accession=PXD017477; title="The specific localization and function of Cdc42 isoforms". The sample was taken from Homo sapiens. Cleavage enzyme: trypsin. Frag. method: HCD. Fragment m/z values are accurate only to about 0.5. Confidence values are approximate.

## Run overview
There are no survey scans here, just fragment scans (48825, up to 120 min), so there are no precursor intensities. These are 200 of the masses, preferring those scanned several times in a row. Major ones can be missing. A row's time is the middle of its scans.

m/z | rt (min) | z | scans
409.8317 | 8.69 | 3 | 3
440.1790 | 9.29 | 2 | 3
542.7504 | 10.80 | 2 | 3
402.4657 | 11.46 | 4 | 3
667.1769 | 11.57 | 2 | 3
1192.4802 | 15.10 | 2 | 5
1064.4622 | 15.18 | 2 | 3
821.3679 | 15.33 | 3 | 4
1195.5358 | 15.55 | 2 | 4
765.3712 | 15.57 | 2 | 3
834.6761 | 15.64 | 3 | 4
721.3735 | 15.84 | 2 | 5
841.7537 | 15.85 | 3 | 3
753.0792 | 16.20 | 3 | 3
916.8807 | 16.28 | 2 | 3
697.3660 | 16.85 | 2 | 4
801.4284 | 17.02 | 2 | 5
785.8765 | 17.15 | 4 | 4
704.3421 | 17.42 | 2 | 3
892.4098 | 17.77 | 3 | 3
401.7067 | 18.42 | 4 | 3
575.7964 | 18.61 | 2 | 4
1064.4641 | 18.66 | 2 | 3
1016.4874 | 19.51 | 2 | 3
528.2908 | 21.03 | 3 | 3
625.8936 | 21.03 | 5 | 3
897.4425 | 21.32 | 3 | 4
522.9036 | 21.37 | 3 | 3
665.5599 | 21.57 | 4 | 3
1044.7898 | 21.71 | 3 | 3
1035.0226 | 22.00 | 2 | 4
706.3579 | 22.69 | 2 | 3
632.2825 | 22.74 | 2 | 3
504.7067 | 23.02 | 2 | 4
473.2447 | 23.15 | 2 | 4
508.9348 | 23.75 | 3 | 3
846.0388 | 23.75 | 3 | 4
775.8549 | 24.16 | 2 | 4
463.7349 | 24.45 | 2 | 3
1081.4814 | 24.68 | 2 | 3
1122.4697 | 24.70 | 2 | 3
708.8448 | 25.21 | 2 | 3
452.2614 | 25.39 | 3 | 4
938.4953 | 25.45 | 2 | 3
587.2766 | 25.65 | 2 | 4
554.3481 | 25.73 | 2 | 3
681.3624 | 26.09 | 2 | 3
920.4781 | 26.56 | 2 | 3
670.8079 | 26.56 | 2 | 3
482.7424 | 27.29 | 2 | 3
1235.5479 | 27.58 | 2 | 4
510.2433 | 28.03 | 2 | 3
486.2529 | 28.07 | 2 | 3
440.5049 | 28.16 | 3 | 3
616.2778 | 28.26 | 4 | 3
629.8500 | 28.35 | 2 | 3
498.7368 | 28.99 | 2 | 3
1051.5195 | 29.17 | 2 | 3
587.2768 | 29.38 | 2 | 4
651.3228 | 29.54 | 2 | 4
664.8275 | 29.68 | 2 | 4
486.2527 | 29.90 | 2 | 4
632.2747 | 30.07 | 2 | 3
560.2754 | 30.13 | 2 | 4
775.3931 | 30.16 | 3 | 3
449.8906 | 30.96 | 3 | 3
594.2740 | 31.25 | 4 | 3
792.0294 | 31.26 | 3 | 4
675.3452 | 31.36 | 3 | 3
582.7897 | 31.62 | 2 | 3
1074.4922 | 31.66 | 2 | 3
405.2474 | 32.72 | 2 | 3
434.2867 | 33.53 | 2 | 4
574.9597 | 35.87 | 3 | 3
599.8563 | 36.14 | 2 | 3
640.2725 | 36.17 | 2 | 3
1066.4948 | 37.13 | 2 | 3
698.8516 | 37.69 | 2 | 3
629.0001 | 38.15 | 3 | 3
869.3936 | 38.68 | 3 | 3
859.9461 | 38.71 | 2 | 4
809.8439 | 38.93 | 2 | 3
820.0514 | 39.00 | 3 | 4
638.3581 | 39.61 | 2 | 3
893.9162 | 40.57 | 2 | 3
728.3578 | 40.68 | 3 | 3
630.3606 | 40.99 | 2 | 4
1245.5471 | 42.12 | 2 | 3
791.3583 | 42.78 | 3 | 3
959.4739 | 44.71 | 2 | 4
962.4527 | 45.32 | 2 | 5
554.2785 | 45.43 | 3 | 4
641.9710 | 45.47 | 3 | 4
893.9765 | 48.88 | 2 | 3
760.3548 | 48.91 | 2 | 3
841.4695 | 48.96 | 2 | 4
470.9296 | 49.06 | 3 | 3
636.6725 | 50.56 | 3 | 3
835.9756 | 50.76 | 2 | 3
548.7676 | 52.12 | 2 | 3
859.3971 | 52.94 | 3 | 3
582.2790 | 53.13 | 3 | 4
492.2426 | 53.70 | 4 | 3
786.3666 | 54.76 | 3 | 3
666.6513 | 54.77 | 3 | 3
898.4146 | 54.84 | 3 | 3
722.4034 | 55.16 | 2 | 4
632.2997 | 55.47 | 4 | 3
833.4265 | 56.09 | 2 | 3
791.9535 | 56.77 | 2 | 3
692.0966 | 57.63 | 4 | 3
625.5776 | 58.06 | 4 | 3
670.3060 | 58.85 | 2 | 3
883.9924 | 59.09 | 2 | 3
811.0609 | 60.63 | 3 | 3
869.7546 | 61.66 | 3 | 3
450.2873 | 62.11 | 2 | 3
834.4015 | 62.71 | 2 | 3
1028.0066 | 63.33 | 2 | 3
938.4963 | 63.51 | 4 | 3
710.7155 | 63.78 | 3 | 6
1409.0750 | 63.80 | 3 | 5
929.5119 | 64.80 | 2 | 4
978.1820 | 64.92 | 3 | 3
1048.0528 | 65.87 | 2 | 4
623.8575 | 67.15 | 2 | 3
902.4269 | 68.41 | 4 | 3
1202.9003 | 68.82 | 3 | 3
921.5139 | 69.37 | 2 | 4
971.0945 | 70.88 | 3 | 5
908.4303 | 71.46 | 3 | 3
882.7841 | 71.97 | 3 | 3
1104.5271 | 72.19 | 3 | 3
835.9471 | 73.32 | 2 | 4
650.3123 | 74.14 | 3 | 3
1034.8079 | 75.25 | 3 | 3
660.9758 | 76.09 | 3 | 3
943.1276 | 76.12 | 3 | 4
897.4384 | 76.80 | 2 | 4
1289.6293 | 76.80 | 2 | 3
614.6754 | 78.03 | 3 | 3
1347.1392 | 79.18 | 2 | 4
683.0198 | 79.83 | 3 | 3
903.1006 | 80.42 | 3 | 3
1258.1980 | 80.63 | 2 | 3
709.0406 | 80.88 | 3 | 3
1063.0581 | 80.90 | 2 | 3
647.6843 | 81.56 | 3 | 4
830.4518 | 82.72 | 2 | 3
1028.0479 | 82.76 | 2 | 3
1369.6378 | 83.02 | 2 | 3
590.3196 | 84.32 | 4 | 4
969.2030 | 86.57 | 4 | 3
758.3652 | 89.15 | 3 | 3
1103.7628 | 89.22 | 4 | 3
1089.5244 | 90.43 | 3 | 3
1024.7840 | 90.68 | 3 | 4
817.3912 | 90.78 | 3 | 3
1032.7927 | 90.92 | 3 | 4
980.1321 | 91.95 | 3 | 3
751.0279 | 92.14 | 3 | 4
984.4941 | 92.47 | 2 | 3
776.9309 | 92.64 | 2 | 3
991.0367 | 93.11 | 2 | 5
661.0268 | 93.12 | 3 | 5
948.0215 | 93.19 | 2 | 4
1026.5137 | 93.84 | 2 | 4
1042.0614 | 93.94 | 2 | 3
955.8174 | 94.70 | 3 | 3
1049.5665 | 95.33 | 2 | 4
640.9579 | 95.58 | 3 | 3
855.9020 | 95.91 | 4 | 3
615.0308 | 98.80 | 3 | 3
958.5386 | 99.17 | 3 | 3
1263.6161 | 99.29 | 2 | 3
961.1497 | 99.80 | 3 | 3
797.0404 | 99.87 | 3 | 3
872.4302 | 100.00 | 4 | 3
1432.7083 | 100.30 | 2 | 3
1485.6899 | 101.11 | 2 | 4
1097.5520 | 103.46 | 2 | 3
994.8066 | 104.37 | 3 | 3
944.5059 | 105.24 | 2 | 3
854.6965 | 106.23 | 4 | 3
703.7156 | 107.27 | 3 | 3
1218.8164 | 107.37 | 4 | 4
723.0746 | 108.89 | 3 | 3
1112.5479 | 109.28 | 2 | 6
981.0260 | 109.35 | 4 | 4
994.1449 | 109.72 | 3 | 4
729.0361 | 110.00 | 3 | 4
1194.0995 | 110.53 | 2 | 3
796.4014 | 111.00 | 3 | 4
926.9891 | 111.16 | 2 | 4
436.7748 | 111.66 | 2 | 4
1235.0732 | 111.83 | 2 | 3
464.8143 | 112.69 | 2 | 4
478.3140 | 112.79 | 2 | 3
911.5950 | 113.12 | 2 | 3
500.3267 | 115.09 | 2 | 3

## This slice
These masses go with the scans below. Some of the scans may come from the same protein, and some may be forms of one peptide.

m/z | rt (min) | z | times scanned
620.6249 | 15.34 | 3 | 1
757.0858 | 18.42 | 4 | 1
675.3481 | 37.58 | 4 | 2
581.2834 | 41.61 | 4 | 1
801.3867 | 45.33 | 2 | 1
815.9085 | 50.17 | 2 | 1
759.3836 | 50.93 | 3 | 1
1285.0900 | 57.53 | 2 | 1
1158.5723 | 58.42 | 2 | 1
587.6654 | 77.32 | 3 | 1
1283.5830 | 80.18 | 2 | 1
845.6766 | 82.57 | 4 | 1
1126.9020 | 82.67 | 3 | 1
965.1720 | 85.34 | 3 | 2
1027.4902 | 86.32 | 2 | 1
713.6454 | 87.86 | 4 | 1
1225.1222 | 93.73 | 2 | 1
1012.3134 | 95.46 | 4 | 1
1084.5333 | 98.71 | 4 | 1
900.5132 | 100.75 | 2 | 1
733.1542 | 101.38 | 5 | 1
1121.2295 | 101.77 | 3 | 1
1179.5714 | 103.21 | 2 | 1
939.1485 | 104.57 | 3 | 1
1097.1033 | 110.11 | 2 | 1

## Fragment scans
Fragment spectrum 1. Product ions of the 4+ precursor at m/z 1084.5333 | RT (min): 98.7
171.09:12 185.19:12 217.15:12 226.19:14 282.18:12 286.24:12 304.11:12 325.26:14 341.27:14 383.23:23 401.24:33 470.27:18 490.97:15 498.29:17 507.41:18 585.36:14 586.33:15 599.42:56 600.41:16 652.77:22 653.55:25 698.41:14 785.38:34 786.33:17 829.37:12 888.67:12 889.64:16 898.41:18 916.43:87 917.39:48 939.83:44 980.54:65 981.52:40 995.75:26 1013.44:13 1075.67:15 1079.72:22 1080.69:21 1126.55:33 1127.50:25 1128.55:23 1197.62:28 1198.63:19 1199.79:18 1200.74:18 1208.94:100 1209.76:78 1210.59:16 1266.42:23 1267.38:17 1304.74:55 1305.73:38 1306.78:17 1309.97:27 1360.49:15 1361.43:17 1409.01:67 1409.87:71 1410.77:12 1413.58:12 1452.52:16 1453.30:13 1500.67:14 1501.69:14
Putative peptide: SPGVEWEMPLATDSP[+15.9949]TSDPTEVVNGISSQPQVPFHPNLQK via the M+3 peak
Assignment confidence: 40%
Runners-up: SPGVEWEM[+15.9949]PLATDSPTSDPTEVVNGISSQPQVPFHPNLQK via the M+3 peak - 25%; SPGVEWEM[+15.9949]PLATDSPTSDPTEVVN[+0.9840]GISSQPQVPFHPNLQK via the M+2 peak - 15%; anything else - 20%
Fragment annotation, assuming the first:
b2 185.19
b4 341.27
b5 470.27
y8^2 490.97
y5 599.42
y5 13C 600.41
b7 785.38
b7 13C 786.33
b8-H2O 898.41
b8 916.43
b8 13C 917.39
y8 980.54
y8 13C 981.52
y18^2 995.75
b9 1013.44
y9 1079.72
b10 1126.55
b10 13C 1127.50
b11 1197.62
b11 13C 1198.63
y22^2 1208.94
y23^2 1266.42
y11 1304.74
y11 13C 1305.73
y24^2 1309.97
y25^2 1360.49
b13 1413.58
b14 1500.67
b14 13C 1501.69

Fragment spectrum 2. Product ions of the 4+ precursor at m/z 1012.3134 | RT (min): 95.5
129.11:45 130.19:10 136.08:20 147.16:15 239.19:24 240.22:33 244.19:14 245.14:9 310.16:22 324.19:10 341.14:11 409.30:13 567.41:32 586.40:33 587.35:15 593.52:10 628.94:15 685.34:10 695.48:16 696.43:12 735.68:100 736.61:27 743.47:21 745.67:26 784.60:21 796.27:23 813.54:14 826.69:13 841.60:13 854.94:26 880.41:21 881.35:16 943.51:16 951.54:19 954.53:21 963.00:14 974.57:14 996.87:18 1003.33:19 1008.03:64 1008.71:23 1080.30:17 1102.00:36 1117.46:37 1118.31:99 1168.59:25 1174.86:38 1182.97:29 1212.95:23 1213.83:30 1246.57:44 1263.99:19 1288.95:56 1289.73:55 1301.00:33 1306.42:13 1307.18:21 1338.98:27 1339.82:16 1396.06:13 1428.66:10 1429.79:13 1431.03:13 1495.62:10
Putative peptide: KEGNASGVSLLEALDTILPPTRPTDKPLRLPLQDVYK via the M+1 peak
Assignment confidence: 75%
Runners-up: KEGNASGVSLLEALDTILPPTRPTDKPLRLPLQ[+0.9840]DVYK - 10%; anything else - 15%
Fragment annotation, assuming the first:
y1-H2O 129.11
immonium Y 136.08
y1 147.16
b2-H2O 240.22
y2 310.16
y3 409.30
b12^2 593.52
b13^2 628.94
b14^2 685.34
y12^2 735.68
b8 743.47
y19^3 745.67
b10 943.51
y25^3 954.53
y29^3 1102.00
y19^2 1117.46
b12-NH3 1168.59
y32^3 1182.97
b25^2 1288.95
y23^2 1338.98
y26^2 1495.62

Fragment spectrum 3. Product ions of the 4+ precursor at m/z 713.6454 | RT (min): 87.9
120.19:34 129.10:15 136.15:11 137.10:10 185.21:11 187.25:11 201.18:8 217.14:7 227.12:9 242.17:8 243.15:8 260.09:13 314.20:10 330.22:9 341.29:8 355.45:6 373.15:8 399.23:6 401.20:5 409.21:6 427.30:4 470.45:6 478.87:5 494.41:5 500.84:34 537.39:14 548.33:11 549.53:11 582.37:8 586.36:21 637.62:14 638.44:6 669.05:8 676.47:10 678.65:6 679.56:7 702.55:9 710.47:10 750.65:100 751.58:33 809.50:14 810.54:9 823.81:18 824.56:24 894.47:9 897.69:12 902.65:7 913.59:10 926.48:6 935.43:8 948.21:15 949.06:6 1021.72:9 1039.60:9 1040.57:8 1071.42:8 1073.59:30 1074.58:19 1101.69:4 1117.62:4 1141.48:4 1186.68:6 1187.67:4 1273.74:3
Putative peptide: VLQQLQVFTFFPESLPATKKPFER via the M+1 peak
Assignment confidence: 98%
Fragment annotation:
immonium F 120.19
a2 185.21
b3 341.29
y13^3 500.84
y9^2 537.39
y4 548.33
b5 582.37
y11^2 637.62
y5 676.47
b6 710.47
y13^2 750.65
b7 809.50
y14^2 or b14-H2O^2 823.81
y15^2 897.69
y16^2 948.21
y17^2 1021.72
b9-H2O 1039.60
y9 1073.59
y9 13C 1074.58
y11 1273.74

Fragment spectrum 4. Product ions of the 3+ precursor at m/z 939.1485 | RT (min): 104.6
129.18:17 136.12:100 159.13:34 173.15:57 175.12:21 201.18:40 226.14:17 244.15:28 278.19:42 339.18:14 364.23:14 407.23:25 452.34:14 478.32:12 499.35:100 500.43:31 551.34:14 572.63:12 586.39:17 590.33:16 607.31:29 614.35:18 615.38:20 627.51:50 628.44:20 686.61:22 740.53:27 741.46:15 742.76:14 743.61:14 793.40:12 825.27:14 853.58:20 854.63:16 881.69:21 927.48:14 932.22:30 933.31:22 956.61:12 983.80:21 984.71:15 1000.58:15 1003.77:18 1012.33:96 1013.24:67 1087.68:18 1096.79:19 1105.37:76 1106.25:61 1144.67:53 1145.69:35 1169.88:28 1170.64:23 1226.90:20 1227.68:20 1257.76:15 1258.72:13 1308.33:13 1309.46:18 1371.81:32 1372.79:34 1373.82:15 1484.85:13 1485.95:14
Putative peptide: SLYNEWGCTNYINLGSFLIKPVQR
Assignment confidence: 90%
Fragment annotation:
immonium Y 136.12
immonium W 159.13
a2 173.15
y1 175.12
b2 201.18
b3 364.23
b4 478.32
y4 499.35
y4 13C 500.43
b5-NH3 590.33
b5 607.31
y5 627.51
y5 13C 628.44
y12^2 686.61
y6 740.53
y6 13C 741.46
b6 793.40
y7 853.58
y15^2 881.69
y16^2 932.22
y17^2 983.80
y8 1000.58
y18^2 1012.33
y9 1087.68
y19^2 1105.37
y10 1144.67
y10 13C 1145.69
y20^2 1169.88
y21^2 1226.90
y11 1257.76
y11 13C 1258.72
y22^2 1308.33
y12 1371.81
y12 13C 1372.79
y13 1484.85
y13 13C 1485.95

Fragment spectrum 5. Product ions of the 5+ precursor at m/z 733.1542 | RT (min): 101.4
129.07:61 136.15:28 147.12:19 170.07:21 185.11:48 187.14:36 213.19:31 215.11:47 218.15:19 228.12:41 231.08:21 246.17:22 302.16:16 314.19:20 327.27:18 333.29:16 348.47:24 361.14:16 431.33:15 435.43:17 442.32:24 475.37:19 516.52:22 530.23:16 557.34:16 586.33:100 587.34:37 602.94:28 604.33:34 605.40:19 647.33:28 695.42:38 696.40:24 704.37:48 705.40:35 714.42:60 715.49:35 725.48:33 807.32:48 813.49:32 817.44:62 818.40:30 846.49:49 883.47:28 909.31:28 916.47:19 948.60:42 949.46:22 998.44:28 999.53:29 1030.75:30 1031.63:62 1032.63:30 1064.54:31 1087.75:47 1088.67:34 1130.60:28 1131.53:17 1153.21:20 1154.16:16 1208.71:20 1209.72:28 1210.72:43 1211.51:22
Putative peptide: LKAEDFIVDVINMDYGMQEKNPIDHVSFYCK
Assignment confidence: 90%
Fragment annotation:
y1-H2O 129.07
immonium Y 136.15
y1 147.12
b4 442.32
b9^2 516.52
b5 557.34
y5 647.33
b6 704.37
y18^3 725.48
y20^3 807.32
b7 817.44
b7 13C 818.40
y7 883.47
b8 916.47
y16^2 948.60
y8 998.44
b9 1031.63
b9 13C 1032.63
y18^2 1087.75
b10 1130.60
b10 13C 1131.53
y19^2 1153.21
y10 1208.71

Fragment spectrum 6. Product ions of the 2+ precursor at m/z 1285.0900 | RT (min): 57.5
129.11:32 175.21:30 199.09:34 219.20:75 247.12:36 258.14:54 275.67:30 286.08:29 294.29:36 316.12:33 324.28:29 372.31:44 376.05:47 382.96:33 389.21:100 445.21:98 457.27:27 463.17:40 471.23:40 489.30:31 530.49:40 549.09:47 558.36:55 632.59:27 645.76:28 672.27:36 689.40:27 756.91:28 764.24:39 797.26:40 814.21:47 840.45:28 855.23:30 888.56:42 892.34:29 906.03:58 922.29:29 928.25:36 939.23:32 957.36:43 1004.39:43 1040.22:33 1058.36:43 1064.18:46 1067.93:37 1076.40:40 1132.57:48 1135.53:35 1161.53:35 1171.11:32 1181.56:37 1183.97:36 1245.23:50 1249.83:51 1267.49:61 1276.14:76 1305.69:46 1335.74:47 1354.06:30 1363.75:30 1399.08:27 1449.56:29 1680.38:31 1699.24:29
Putative peptide: FVESILSNNTTDDHCQEFVNQK via the M+1 peak
Assignment confidence: 90%
Fragment annotation:
y1-H2O 129.11
a2 219.20
b2 247.12
b3 376.05
y3 389.21
b4-H2O 445.21
b4 463.17
b6 689.40
y6 764.24
y7 892.34
b9 1004.39
y9 1132.57
y20^2 1161.53

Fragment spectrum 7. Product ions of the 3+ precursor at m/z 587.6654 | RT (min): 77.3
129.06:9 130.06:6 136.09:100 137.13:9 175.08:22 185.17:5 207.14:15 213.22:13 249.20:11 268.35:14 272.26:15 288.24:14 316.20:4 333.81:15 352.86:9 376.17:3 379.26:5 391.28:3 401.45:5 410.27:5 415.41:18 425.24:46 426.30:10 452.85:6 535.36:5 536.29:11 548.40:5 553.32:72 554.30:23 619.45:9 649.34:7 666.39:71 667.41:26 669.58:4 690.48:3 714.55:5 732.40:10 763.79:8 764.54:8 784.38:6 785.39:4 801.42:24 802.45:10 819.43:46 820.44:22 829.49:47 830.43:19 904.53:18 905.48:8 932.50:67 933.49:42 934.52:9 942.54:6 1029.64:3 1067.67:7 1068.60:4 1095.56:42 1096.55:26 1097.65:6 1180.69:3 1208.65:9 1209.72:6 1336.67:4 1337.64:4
Putative peptide: SFIRDLSLYLQHIR
Assignment confidence: 99%
Fragment annotation:
immonium Y 136.09
y1 175.08
a2 207.14
y3^2 213.22
y2 288.24
y5^2 333.81
b7^2 410.27
y6^2 415.41
y3 425.24
y3 13C 426.30
y4-H2O 535.36
y4-NH3 536.29
b9^2 548.40
y4 553.32
y4 13C 554.30
b5 619.45
y5-NH3 649.34
y5 666.39
y5 13C 667.41
b6 732.40
y12^2 763.79
b7-H2O 801.42
b7-H2O 13C 802.45
b7 819.43
b7 13C 820.44
y6 829.49
y6 13C 830.43
a8 904.53
b8 932.50
b8 13C 933.49
y7 942.54
y8 1029.64
b9 1095.56
b9 13C 1096.55
b10 1208.65
b10 13C 1209.72
b11 1336.67
b11 13C 1337.64

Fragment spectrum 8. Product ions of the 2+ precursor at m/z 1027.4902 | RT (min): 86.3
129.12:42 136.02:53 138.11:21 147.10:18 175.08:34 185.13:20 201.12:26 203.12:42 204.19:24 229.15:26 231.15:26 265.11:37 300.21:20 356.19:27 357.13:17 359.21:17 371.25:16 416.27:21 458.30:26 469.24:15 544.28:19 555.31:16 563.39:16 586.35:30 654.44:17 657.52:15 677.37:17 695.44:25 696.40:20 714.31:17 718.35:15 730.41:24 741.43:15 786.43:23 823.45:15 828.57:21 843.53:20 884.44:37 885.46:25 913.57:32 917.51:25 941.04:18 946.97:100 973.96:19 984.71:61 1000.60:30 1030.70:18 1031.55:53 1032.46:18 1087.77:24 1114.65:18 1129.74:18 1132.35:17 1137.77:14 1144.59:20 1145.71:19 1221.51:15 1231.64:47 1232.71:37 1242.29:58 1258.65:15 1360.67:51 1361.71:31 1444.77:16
Putative peptide: FCESNIESLNMELQQLR
Assignment confidence: 90%
Fragment annotation:
y1 175.08
y3 416.27
y4 544.28
y5 657.52
b6-NH3 677.37
y6 786.43
b7 823.45
y7 917.51
y8 1031.55
y8 13C 1032.46
y9 1144.59
y10 1231.64
y10 13C 1232.71
y11 1360.67
y11 13C 1361.71

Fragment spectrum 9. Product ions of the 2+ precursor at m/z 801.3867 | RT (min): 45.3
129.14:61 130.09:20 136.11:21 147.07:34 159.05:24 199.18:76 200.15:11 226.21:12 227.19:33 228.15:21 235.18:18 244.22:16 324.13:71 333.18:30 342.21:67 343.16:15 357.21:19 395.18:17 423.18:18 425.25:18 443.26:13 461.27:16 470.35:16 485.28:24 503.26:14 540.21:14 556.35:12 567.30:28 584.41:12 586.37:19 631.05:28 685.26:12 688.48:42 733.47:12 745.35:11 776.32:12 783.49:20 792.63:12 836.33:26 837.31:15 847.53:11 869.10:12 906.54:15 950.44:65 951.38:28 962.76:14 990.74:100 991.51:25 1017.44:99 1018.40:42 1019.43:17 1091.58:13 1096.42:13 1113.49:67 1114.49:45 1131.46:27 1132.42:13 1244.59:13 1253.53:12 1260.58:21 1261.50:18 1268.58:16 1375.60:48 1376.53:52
Putative peptide: LLDFYNCTERAEK
Assignment confidence: 90%
Fragment annotation:
y1-H2O 129.14
immonium Y 136.11
y1 147.07
a2 199.18
b2 227.19
b3-H2O 324.13
b3 342.21
a4 461.27
y4-H2O 485.28
y4 503.26
y10^2 631.05
y11^2 688.48
y6 733.47
precursor-H2O^2 792.63
y7 836.33
y7 13C 837.31
y8 950.44
y8 13C 951.38
y9 1113.49
y9 13C 1114.49
y10 1260.58
y10 13C 1261.50
y11 1375.60

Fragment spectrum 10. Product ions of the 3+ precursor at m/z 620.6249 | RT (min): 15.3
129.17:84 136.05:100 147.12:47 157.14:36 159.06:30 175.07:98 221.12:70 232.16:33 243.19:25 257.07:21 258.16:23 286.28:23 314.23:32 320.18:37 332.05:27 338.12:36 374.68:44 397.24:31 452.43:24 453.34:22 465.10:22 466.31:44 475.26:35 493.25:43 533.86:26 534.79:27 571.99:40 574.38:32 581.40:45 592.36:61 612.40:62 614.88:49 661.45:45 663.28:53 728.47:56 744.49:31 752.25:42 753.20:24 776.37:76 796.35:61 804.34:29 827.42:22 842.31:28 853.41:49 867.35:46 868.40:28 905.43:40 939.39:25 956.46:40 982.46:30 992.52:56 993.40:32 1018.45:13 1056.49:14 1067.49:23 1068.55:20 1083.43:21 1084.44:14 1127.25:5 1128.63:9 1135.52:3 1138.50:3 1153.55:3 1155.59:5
Putative peptide: DCHHLGIQNNFDYKR
Assignment confidence: 90%
Fragment annotation:
immonium Y 136.05
y1-H2O 157.14
y1 175.07
y2-NH3 286.28
b6^2 332.05
b3-H2O 338.12
y3 466.31
b4 493.25
y8-H2O^2 533.86
y4 581.40
precursor-H2O^3 614.88
b6 663.28
y5 728.47
b7 776.37
y6 842.31
y7 956.46
b9 1018.45
y8-NH3 1067.49

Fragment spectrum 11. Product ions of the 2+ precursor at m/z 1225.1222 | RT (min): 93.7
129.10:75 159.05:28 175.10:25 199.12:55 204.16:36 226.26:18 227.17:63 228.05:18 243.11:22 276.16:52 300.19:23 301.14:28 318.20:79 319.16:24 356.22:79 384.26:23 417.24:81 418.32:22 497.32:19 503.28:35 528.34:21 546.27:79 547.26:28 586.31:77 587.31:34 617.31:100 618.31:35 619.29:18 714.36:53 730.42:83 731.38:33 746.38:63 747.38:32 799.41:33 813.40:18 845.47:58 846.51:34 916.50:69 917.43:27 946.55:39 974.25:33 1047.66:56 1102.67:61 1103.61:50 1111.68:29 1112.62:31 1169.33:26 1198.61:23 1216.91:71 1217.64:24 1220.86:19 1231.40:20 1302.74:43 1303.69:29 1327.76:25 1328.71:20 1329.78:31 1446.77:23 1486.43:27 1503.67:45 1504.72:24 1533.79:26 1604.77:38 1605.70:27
Putative peptide: ILEFKDVTGNTEWWLAEVNGK
Assignment confidence: 99%
Fragment annotation:
y1-H2O 129.10
immonium W 159.05
a2 199.12
y2 204.16
b2 227.17
y3-H2O 300.19
y3-NH3 301.14
y3 318.20
b3 356.22
y4 417.24
y4 13C 418.32
b4 503.28
y5-H2O 528.34
y5 546.27
y5 13C 547.26
y6 617.31
y6 13C 618.31
y7 730.42
y7 13C 731.38
b6 746.38
b6 13C 747.38
b7 845.47
b7 13C 846.51
y8 916.50
y8 13C 917.43
b8 946.55
y17^2 974.25
y18^2 1047.66
y9 1102.67
y9 13C 1103.61
y12 1446.77
y13 1503.67
y13 13C 1504.72
b13 1533.79
y14 1604.77
y14 13C 1605.70

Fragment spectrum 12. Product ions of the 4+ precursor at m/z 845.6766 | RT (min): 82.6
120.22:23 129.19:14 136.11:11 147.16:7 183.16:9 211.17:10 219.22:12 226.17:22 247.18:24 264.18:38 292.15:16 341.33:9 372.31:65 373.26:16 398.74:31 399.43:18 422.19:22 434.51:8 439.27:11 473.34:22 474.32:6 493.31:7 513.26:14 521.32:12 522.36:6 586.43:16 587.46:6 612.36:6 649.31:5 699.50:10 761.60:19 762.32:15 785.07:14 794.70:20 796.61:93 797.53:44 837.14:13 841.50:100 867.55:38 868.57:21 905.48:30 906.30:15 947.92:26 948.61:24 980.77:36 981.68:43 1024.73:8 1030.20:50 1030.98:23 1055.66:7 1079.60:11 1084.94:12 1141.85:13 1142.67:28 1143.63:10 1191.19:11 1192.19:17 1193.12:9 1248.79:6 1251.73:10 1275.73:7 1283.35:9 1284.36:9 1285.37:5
Putative peptide: QYFVQWCADRN[+0.9840]FTKPQDGDVIAPLITPQK
Assignment confidence: 30%
Runners-up: QYFVQWCADRNFTKPQ[+0.9840]DGDVIAPLITPQK - 15%; QYFVQWCADR[+0.9840]NFTKPQDGDVIAPLITPQK - 10%; QYFVQ[+0.9840]WCADRNFTKPQDGDVIAPLITPQK - 10%; anything else - 35%
These differ only in where the modification sits.
Fragment annotation, assuming the first:
immonium F 120.22
y1-H2O 129.19
immonium Y 136.11
y1 147.16
a2 264.18
b2 292.15
y3 372.31
y3 13C 373.26
y7^2 398.74
b3-NH3 422.19
y8^2 434.51
b3 439.27
y4 473.34
y4 13C 474.32
b4-NH3 521.32
y5 586.43
y5 13C 587.46
y6 699.50
y7 796.61
y7 13C 797.53
precursor-H2O^4 841.50
y8 867.55
y8 13C 868.57
y24^3 905.48
y25^3 948.61
y9 980.77
y27^3 or b27-H2O^3 1030.20
y12 1251.73

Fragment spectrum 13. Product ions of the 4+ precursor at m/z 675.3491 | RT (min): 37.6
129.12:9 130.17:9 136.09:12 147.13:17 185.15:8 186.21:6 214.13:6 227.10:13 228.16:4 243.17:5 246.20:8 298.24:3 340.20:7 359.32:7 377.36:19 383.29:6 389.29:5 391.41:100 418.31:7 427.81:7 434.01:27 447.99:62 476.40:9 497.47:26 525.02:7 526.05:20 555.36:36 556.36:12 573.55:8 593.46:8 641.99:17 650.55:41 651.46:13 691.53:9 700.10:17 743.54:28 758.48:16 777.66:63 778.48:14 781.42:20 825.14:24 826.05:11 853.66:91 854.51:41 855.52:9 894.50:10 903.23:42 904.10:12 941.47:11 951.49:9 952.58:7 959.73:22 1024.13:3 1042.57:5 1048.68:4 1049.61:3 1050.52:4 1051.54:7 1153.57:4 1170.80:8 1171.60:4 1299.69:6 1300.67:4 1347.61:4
Putative peptide: NFRHPEIVGYSVPGRN[+0.9840]GQSQDLVK
Assignment confidence: 85%
Runners-up: anything else - 15%
Fragment annotation:
y1-H2O 129.12
immonium Y 136.09
y1 147.13
y2 246.20
y3 359.32
b6^2 391.41
b3 418.31
y12^3 434.01
b7^2 447.99
b8^2 497.47
b9^2 526.05
b4 555.36
b4 13C 556.36
y10^2 573.55
y12^2 650.55
y14^2 743.54
b14^2 777.66
b6 781.42
y15^2 825.14
y16^2 853.66
b7 894.50
y17^2 903.23
b17^2 941.47
y18^2 959.73
y19^2 1024.13
b9 1050.52
b21^2 1170.80
y12 1299.69

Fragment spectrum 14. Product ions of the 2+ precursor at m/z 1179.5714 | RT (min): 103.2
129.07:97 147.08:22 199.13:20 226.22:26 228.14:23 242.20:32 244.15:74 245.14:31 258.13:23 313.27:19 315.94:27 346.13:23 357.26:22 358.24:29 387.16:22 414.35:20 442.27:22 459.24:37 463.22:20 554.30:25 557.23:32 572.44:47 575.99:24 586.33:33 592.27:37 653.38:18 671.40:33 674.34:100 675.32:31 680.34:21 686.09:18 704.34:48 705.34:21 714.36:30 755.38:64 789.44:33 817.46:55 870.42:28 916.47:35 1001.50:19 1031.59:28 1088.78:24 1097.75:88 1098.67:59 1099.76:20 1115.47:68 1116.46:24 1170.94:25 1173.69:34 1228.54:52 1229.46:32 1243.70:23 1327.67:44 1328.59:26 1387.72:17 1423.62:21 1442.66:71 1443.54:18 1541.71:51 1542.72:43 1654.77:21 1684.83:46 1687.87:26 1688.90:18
Compared with scan 5, the neutral mass is about 1303.61 Da lighter. The peaks in common include that scan's b4, b5, b6, b7, b8, b9 and y1.
Putative peptide: LKAEDFIVDVINMDYGMQEK
Assignment confidence: 99%
Fragment annotation:
y1-H2O 129.07
y1 147.08
b2 242.20
y2-H2O 258.13
b3 313.27
y3-NH3 387.16
a4 414.35
b4 442.27
b5 557.23
y5 592.27
b6 704.34
b6 13C 705.34
y6 755.38
a7 789.44
b7 817.46
y7 870.42
b8 916.47
y8 1001.50
b9 1031.59
y9 1115.47
y9 13C 1116.46
y10 1228.54
y10 13C 1229.46
b11 1243.70
y11 1327.67
y11 13C 1328.59
y12 1442.66
y12 13C 1443.54
y13 1541.71
y13 13C 1542.72
y14 1654.77

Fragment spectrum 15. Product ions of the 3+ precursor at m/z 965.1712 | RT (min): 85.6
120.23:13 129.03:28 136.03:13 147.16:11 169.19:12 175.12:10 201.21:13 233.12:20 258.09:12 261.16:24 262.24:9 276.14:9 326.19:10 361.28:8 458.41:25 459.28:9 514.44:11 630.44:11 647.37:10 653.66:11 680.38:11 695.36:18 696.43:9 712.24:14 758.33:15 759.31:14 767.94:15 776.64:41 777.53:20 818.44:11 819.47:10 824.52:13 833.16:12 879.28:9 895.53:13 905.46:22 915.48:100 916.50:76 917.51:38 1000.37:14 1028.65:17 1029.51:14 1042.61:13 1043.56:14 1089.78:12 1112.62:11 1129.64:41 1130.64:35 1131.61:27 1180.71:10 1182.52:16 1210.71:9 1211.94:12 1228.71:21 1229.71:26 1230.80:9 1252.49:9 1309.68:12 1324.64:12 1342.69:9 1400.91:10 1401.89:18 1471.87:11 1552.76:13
Putative peptide: KEDVTGQFPSSFVEIVTIPSLKEGER via the M+1 peak
Assignment confidence: 98%
Fragment annotation:
immonium F 120.23
y1 175.12
b2 258.09
y3 361.28
y8^2 458.41
b6 630.44
b7 758.33
b14^2 776.64
y7 818.44
b15^2 833.16
y24^3 879.28
b8 905.46
y8 915.48
y9 1028.65
y9 13C 1029.51
y10-NH3 1112.62
y10 1129.64
y10 13C 1130.64
y11-H2O 1210.71
y11 1228.71

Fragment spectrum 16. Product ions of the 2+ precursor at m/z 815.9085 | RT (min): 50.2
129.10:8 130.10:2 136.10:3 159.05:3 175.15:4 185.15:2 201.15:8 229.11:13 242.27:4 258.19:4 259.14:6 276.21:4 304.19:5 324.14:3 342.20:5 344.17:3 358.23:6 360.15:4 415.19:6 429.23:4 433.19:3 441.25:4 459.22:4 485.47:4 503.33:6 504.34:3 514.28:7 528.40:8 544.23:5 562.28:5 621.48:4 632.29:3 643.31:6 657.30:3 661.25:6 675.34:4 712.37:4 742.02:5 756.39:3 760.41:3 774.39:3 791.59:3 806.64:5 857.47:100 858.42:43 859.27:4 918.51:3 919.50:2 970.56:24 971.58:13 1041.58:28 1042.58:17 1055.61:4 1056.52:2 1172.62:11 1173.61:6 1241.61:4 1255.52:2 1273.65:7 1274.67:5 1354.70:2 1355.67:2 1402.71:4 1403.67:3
Putative peptide: VEETMALPQEGSLAR
Assignment confidence: 99%
Fragment annotation:
y1 175.15
a2 201.15
b2 229.11
y3-NH3 342.20
b3 358.23
b4-H2O 441.25
b4 459.22
y5 503.33
y5 13C 504.34
a5 562.28
y6 632.29
b6-H2O 643.31
b6 661.25
b7-H2O 756.39
y7 760.41
b7 774.39
y8 857.47
y8 13C 858.42
y9 970.56
y9 13C 971.58
y10 1041.58
y10 13C 1042.58
y11 1172.62
y11 13C 1173.61
b12-NH3 1255.52
y12 1273.65
y12 13C 1274.67
y13 1402.71
y13 13C 1403.67

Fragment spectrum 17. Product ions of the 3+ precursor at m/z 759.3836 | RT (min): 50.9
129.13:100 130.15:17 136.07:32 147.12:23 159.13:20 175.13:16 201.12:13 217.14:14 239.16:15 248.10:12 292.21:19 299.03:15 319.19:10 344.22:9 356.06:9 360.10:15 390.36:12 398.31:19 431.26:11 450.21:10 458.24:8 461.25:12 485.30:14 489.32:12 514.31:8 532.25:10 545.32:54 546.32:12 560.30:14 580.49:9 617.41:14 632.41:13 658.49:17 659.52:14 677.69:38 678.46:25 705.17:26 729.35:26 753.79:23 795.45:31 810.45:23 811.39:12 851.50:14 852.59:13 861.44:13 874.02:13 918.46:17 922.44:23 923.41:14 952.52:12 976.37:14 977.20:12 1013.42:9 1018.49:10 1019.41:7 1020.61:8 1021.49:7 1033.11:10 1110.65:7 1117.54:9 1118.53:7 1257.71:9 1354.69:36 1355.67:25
Putative peptide: YKGGTCAVAAPFDTVHIPEATK
Assignment confidence: 90%
Fragment annotation:
y1-H2O 129.13
immonium Y 136.07
y1 147.12
b3^2 175.13
y2 248.10
b2 292.21
y3 319.19
y7^2 398.31
y4-NH3 431.26
y5 545.32
y5 13C 546.32
b13-H2O^2 632.41
y6 658.49
y7 795.45
b9 851.50
b10 922.44
b10 13C 923.41
y10 1110.65
y11 1257.71
y12 1354.69
y12 13C 1355.67

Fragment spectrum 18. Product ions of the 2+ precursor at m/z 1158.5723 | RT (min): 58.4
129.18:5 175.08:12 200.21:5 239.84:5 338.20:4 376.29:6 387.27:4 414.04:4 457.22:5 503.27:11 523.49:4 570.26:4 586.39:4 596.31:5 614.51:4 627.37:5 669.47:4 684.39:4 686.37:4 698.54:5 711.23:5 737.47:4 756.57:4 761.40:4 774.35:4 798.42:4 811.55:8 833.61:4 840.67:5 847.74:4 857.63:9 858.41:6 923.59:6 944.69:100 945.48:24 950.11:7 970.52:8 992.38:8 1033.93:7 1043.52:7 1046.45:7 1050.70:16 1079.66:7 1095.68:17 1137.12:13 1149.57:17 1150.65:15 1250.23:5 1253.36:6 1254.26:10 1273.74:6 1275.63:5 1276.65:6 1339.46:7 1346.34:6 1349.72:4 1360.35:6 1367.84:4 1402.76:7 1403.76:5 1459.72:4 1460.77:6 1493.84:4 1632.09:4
Relative to scan 16, the neutral mass is about 685.33 Da heavier. Recurring here: scan 16's y1, y5, y8, y9, y12 and y13. Shifted by that mass: that scan's b3 to 1043.52 (b9 here), b7 to 1459.72 (b13 here).
Putative peptide: LCPDTRVEETMALPQEGSLAR
Assignment confidence: 90%
Fragment annotation:
y1 175.08
y5 503.27
b6-NH3 669.47
b6 686.37
y8 857.63
y17^2 944.69
y9 970.52
b9 1043.52
y19^2 1050.70
precursor-H2O^2 1149.57
y12 1273.74
b11 1275.63
y13 1402.76
y13 13C 1403.76
b13 1459.72

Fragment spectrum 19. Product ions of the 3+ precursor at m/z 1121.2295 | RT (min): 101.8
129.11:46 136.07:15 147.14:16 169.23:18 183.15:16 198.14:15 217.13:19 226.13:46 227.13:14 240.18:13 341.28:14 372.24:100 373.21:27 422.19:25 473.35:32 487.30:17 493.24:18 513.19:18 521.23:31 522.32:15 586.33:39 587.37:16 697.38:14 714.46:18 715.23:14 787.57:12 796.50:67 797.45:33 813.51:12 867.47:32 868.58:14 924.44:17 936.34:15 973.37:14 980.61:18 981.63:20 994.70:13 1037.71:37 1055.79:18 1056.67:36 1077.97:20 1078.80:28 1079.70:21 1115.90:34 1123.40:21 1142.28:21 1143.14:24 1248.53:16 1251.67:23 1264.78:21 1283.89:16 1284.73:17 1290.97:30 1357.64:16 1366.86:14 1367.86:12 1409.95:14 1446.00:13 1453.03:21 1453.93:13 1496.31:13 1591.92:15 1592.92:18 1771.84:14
Putative peptide: [-17.0265]-QYFVQWCADRNFTKPQDGDVIAPLITPQK
Assignment confidence: 90%
Fragment annotation:
y1-H2O 129.11
immonium Y 136.07
y1 147.14
y3 372.24
y3 13C 373.21
b3 422.19
y4 473.35
a4 493.24
b4 521.23
y5 586.33
y5 13C 587.37
y15-H2O^2 787.57
y7 796.50
y7 13C 797.45
y8 867.47
y8 13C 868.58
y9 980.61
b17^2 1055.79
y10 1079.70
b19^2 1142.28
b21^2 1248.53
y12 1251.67
b22^2 1283.89
y24^2 1357.64
y13 1366.86
y13 13C 1367.86
y15 1591.92
y15 13C 1592.92

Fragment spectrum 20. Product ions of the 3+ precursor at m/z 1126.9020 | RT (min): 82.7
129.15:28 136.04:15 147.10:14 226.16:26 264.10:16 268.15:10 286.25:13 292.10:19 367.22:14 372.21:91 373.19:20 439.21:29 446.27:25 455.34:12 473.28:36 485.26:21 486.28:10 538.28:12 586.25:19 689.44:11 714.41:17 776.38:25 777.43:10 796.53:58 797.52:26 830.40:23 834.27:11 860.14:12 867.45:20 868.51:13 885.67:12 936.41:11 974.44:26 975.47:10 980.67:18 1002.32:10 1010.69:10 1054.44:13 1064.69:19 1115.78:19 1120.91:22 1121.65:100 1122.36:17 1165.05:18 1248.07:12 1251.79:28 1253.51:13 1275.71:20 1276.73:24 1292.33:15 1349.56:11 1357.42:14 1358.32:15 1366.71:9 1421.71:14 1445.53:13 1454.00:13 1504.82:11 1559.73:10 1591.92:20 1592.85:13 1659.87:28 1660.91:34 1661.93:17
Compared with scan 19, the neutral mass is about 17.02 Da heavier. Shared peaks include scan 19's y5, y7, y8, y9, y12, y13, y15 and y24^2. Moved by the same mass, divided by the ion's charge: that scan's b3 to 439.21, b4 to 538.28, b17^2 to 1064.69, b22^2 to 1292.33.
Putative peptide: QYFVQWCADRNFTKPQDGDVIAPLITPQK
Assignment confidence: 90%
Fragment annotation:
y1-H2O 129.15
immonium Y 136.04
y1 147.10
a2 264.10
b2 292.10
y3 372.21
y3 13C 373.19
b3 439.21
y4-H2O 455.34
y4 473.28
b4 538.28
y5 586.25
y7 796.53
y7 13C 797.52
b13^2 830.40
y8 867.45
y8 13C 868.51
b14-H2O^2 885.67
y9 980.67
b17^2 1064.69
precursor-H2O^3 1120.91
b21-NH3^2 or b21-H2O^2 1248.07
y12 1251.79
b22^2 1292.33
y24^2 1357.42
y13 1366.71
y25^2 1421.71
b25^2 1454.00
y15 1591.92
y15 13C 1592.85
b13 1659.87
b13 13C 1660.91

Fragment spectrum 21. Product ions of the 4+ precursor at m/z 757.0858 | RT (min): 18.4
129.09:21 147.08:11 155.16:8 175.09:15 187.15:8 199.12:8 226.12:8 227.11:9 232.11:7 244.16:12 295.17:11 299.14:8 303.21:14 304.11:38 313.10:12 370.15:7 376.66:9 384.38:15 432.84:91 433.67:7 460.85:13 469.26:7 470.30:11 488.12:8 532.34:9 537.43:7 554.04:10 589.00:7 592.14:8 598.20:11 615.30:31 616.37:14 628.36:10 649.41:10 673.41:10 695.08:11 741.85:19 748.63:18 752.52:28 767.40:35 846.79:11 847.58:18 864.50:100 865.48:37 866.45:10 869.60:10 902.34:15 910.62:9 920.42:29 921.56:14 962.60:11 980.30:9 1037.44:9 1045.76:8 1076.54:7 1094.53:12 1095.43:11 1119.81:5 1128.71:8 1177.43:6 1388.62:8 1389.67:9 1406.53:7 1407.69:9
Putative peptide: QDGGEQNGGMQCKPYGAGPTEPAHPVDER
Assignment confidence: 90%
Fragment annotation:
y1 175.09
b2-H2O 226.12
b2-NH3 227.11
b2 244.16
y2 304.11
y6^2 376.66
y8^2 460.85
b5-H2O 469.26
b6-NH3 or y5-NH3 598.20
y5 615.30
y5 13C 616.37
y16^2 846.79
y8 920.42
y8 13C 921.56
y18^2 962.60
b23-H2O^2 1128.71
a12 1177.43

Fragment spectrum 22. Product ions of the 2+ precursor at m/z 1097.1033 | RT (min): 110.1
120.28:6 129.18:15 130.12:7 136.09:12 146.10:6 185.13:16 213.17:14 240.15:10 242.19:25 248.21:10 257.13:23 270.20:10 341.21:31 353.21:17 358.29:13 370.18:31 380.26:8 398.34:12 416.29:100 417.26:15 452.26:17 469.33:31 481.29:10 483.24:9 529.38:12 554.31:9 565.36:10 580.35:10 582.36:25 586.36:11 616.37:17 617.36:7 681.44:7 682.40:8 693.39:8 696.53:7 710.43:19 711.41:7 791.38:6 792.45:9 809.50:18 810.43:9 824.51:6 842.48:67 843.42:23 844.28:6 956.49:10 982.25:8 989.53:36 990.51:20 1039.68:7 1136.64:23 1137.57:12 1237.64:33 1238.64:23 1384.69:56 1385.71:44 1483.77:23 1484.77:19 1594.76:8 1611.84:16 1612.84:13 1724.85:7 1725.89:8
Putative peptide: VLQQLQVFTFFPESLPATK
Assignment confidence: 99%
Fragment annotation:
immonium F 120.28
y1-H2O 129.18
a2 185.13
b2 213.17
y2 248.21
b3 341.21
y4-H2O 398.34
y4 416.29
y4 13C 417.26
b4-NH3 452.26
b4 469.33
y5 529.38
a5 554.31
b5-NH3 565.36
b5 582.36
y6 616.37
y6 13C 617.36
a6 682.40
b6-NH3 693.39
b6 710.43
b6 13C 711.41
b7-H2O 791.38
b7-NH3 792.45
b7 809.50
b7 13C 810.43
y8-H2O 824.51
y8 842.48
y8 13C 843.42
b8 956.49
y17-H2O^2 982.25
y9 989.53
y9 13C 990.51
b9-H2O 1039.68
y10 1136.64
y10 13C 1137.57
y11 1237.64
y11 13C 1238.64
y12 1384.69
y12 13C 1385.71
y13 1483.77
y13 13C 1484.77
y14-NH3 1594.76
y14 1611.84
y14 13C 1612.84
y15 1724.85
y15 13C 1725.89

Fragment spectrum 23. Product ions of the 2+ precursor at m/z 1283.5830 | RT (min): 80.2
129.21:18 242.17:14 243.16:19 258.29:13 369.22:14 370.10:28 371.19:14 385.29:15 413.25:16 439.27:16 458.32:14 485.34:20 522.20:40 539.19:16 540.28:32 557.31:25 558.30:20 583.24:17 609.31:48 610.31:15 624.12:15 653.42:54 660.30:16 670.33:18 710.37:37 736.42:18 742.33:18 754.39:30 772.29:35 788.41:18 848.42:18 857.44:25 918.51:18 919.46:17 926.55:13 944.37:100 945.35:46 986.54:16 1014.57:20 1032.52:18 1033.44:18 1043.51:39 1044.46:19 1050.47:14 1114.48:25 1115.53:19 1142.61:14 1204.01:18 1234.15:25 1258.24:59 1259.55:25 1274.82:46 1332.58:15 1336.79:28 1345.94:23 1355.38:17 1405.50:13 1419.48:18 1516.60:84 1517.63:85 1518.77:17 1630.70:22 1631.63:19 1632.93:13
Putative peptide: QNSGSTLTFNPSSMAVSFTSGSCQK
Assignment confidence: 90%
Fragment annotation:
b2 243.16
b4-H2O 369.22
b4-NH3 370.10
y5 522.20
b6-H2O 557.31
y6 609.31
y6 13C 610.31
a7 660.30
b7-H2O 670.33
y7 710.37
b8-NH3 772.29
y8 857.44
b9-H2O 918.51
y9 944.37
y9 13C 945.35
b10-H2O 1032.52
b10-NH3 1033.44
y10 1043.51
y10 13C 1044.46
b10 1050.47
y11 1114.48
y11 13C 1115.53
precursor-H2O^2 1274.82
y13 1332.58
y14 1419.48
y15 1516.60
y15 13C 1517.63
y16 1630.70
y16 13C 1631.63

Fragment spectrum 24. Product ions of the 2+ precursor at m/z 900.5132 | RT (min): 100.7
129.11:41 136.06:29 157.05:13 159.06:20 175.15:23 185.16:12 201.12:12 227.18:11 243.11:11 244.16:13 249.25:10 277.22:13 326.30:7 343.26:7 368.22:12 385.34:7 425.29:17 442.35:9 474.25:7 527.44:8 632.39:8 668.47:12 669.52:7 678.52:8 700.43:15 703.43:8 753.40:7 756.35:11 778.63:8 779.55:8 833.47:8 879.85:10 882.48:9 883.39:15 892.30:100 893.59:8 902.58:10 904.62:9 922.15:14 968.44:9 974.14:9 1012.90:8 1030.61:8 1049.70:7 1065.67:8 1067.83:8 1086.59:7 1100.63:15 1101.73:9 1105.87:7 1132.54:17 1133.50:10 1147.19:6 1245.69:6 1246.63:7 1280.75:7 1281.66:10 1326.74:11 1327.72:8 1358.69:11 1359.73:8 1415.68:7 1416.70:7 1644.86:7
Putative peptide: RGIFPEGFVELLGPLR
Assignment confidence: 99%
Fragment annotation:
a1 129.11
y1-H2O 157.05
y1 175.15
y3-NH3 368.22
y3 385.34
y4-NH3 425.29
y4 442.35
b4 474.25
y6 668.47
y6 13C 669.52
b6 700.43
y7-H2O 779.55
precursor-NH3^2 892.30
y10 1100.63
y10 13C 1101.73
b10 1132.54
b10 13C 1133.50
b11 1245.69
y12 1326.74
y12 13C 1327.72
b12 1358.69
b12 13C 1359.73
b13 1415.68
b13 13C 1416.70

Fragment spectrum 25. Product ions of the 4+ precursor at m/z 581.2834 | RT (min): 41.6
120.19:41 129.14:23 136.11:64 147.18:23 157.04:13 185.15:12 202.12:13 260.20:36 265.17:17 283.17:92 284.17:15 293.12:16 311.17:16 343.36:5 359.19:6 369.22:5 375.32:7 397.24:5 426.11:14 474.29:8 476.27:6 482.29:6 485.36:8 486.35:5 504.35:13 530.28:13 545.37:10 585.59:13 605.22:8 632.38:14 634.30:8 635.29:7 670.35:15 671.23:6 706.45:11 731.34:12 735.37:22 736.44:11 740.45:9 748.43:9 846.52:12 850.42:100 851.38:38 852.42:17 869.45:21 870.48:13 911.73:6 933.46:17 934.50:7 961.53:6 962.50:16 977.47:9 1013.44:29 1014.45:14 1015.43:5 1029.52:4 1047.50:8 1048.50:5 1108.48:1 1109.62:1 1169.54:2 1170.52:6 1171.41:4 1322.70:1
Putative peptide: NSNGQELEKTLEESKEMDIK
Assignment confidence: 98%
Fragment annotation:
y1-H2O 129.14
y1 147.18
b2-NH3 185.15
b2 202.12
y2 260.20
y3 375.32
y7 850.42
y7 13C 851.38
y15^2 911.73
y8-H2O 961.53
y8-NH3 962.50
y9 1108.48
y9 13C 1109.62
y11 1322.70

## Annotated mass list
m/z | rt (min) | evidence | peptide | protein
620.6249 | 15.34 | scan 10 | DCHHLGIQNNFDYKR | SAMHD1
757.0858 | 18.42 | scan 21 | QDGGEQNGGMQCKPYGAGPTEPAHPVDER | FIGNL1
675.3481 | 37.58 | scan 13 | NFRHPEIVGYSVPGRN[+0.9840]GQSQDLVK | DNMBP
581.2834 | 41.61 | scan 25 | NSNGQELEKTLEESKEMDIK | HUWE1
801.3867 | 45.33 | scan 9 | LLDFYNCTERAEK | DNMBP
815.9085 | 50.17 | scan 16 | VEETMALPQEGSLAR | DNMBP
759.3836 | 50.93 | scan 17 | YKGGTCAVAAPFDTVHIPEATK | TRMT2A
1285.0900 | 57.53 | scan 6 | FVESILSNNTTDDHCQEFVNQK via the M+1 peak | HUWE1
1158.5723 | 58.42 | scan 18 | LCPDTRVEETMALPQEGSLAR | DNMBP
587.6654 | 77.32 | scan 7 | SFIRDLSLYLQHIR | DNMBP
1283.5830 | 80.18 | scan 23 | QNSGSTLTFNPSSMAVSFTSGSCQK | DNMBP
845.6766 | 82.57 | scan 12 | QYFVQWCADRN[+0.9840]FTKPQDGDVIAPLITPQK (only a guess) | SAMHD1, if the peptide is right
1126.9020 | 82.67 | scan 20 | QYFVQWCADRNFTKPQDGDVIAPLITPQK | SAMHD1
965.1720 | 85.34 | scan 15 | KEDVTGQFPSSFVEIVTIPSLKEGER via the M+1 peak | DNMBP
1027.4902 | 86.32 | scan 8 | FCESNIESLNMELQQLR | DNMBP
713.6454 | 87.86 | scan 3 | VLQQLQVFTFFPESLPATKKPFER via the M+1 peak | DNMBP
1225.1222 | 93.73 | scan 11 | ILEFKDVTGNTEWWLAEVNGK | DNMBP
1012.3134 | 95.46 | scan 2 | KEGNASGVSLLEALDTILPPTRPTDKPLRLPLQDVYK via the M+1 peak (modification uncertain) | EEF1A2
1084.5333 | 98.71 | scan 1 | SPGVEWEMPLATDSP[+15.9949]TSDPTEVVNGISSQPQVPFHPNLQK via the M+3 peak (modification uncertain) | DNMBP
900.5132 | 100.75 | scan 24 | RGIFPEGFVELLGPLR | DNMBP
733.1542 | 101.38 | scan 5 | LKAEDFIVDVINMDYGMQEKNPIDHVSFYCK | SAMHD1
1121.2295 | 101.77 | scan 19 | [-17.0265]-QYFVQWCADRNFTKPQDGDVIAPLITPQK | SAMHD1
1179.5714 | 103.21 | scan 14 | LKAEDFIVDVINMDYGMQEK | SAMHD1
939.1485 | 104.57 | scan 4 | SLYNEWGCTNYINLGSFLIKPVQR | DNMBP
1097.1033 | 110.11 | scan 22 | VLQQLQVFTFFPESLPATK | DNMBP

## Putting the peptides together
- Scans 1, 3, 4, 7, 8, 9, 11, 13, 15, 16, 18, 22, 23 and 24: 14 peptides of Dynamin-binding protein (DNMBP, Q6XZF7). These scans cover residues 44-69, 191-206, 299-319, 387-426, 737-753, 902-925, 1039-1052, 1128-1140, 1228-1251, 1377-1401, 1468-1491 and 1542-1562 of its 1577 residues.
- Scans 5, 10, 14, 19 and 20: 4 peptides of Deoxynucleoside triphosphate triphosphohydrolase SAMHD1 (SAMHD1, Q9Y3Z3). These scans cover residues 319-333, 493-523 and 567-595 of its 626 residues. Scan 12 may belong here too.
- Scans 6 and 25: 2 peptides of E3 ubiquitin-protein ligase HUWE1 (HUWE1, Q7Z6Z7). These scans cover residues 776-797 and 1694-1713 of its 4374 residues.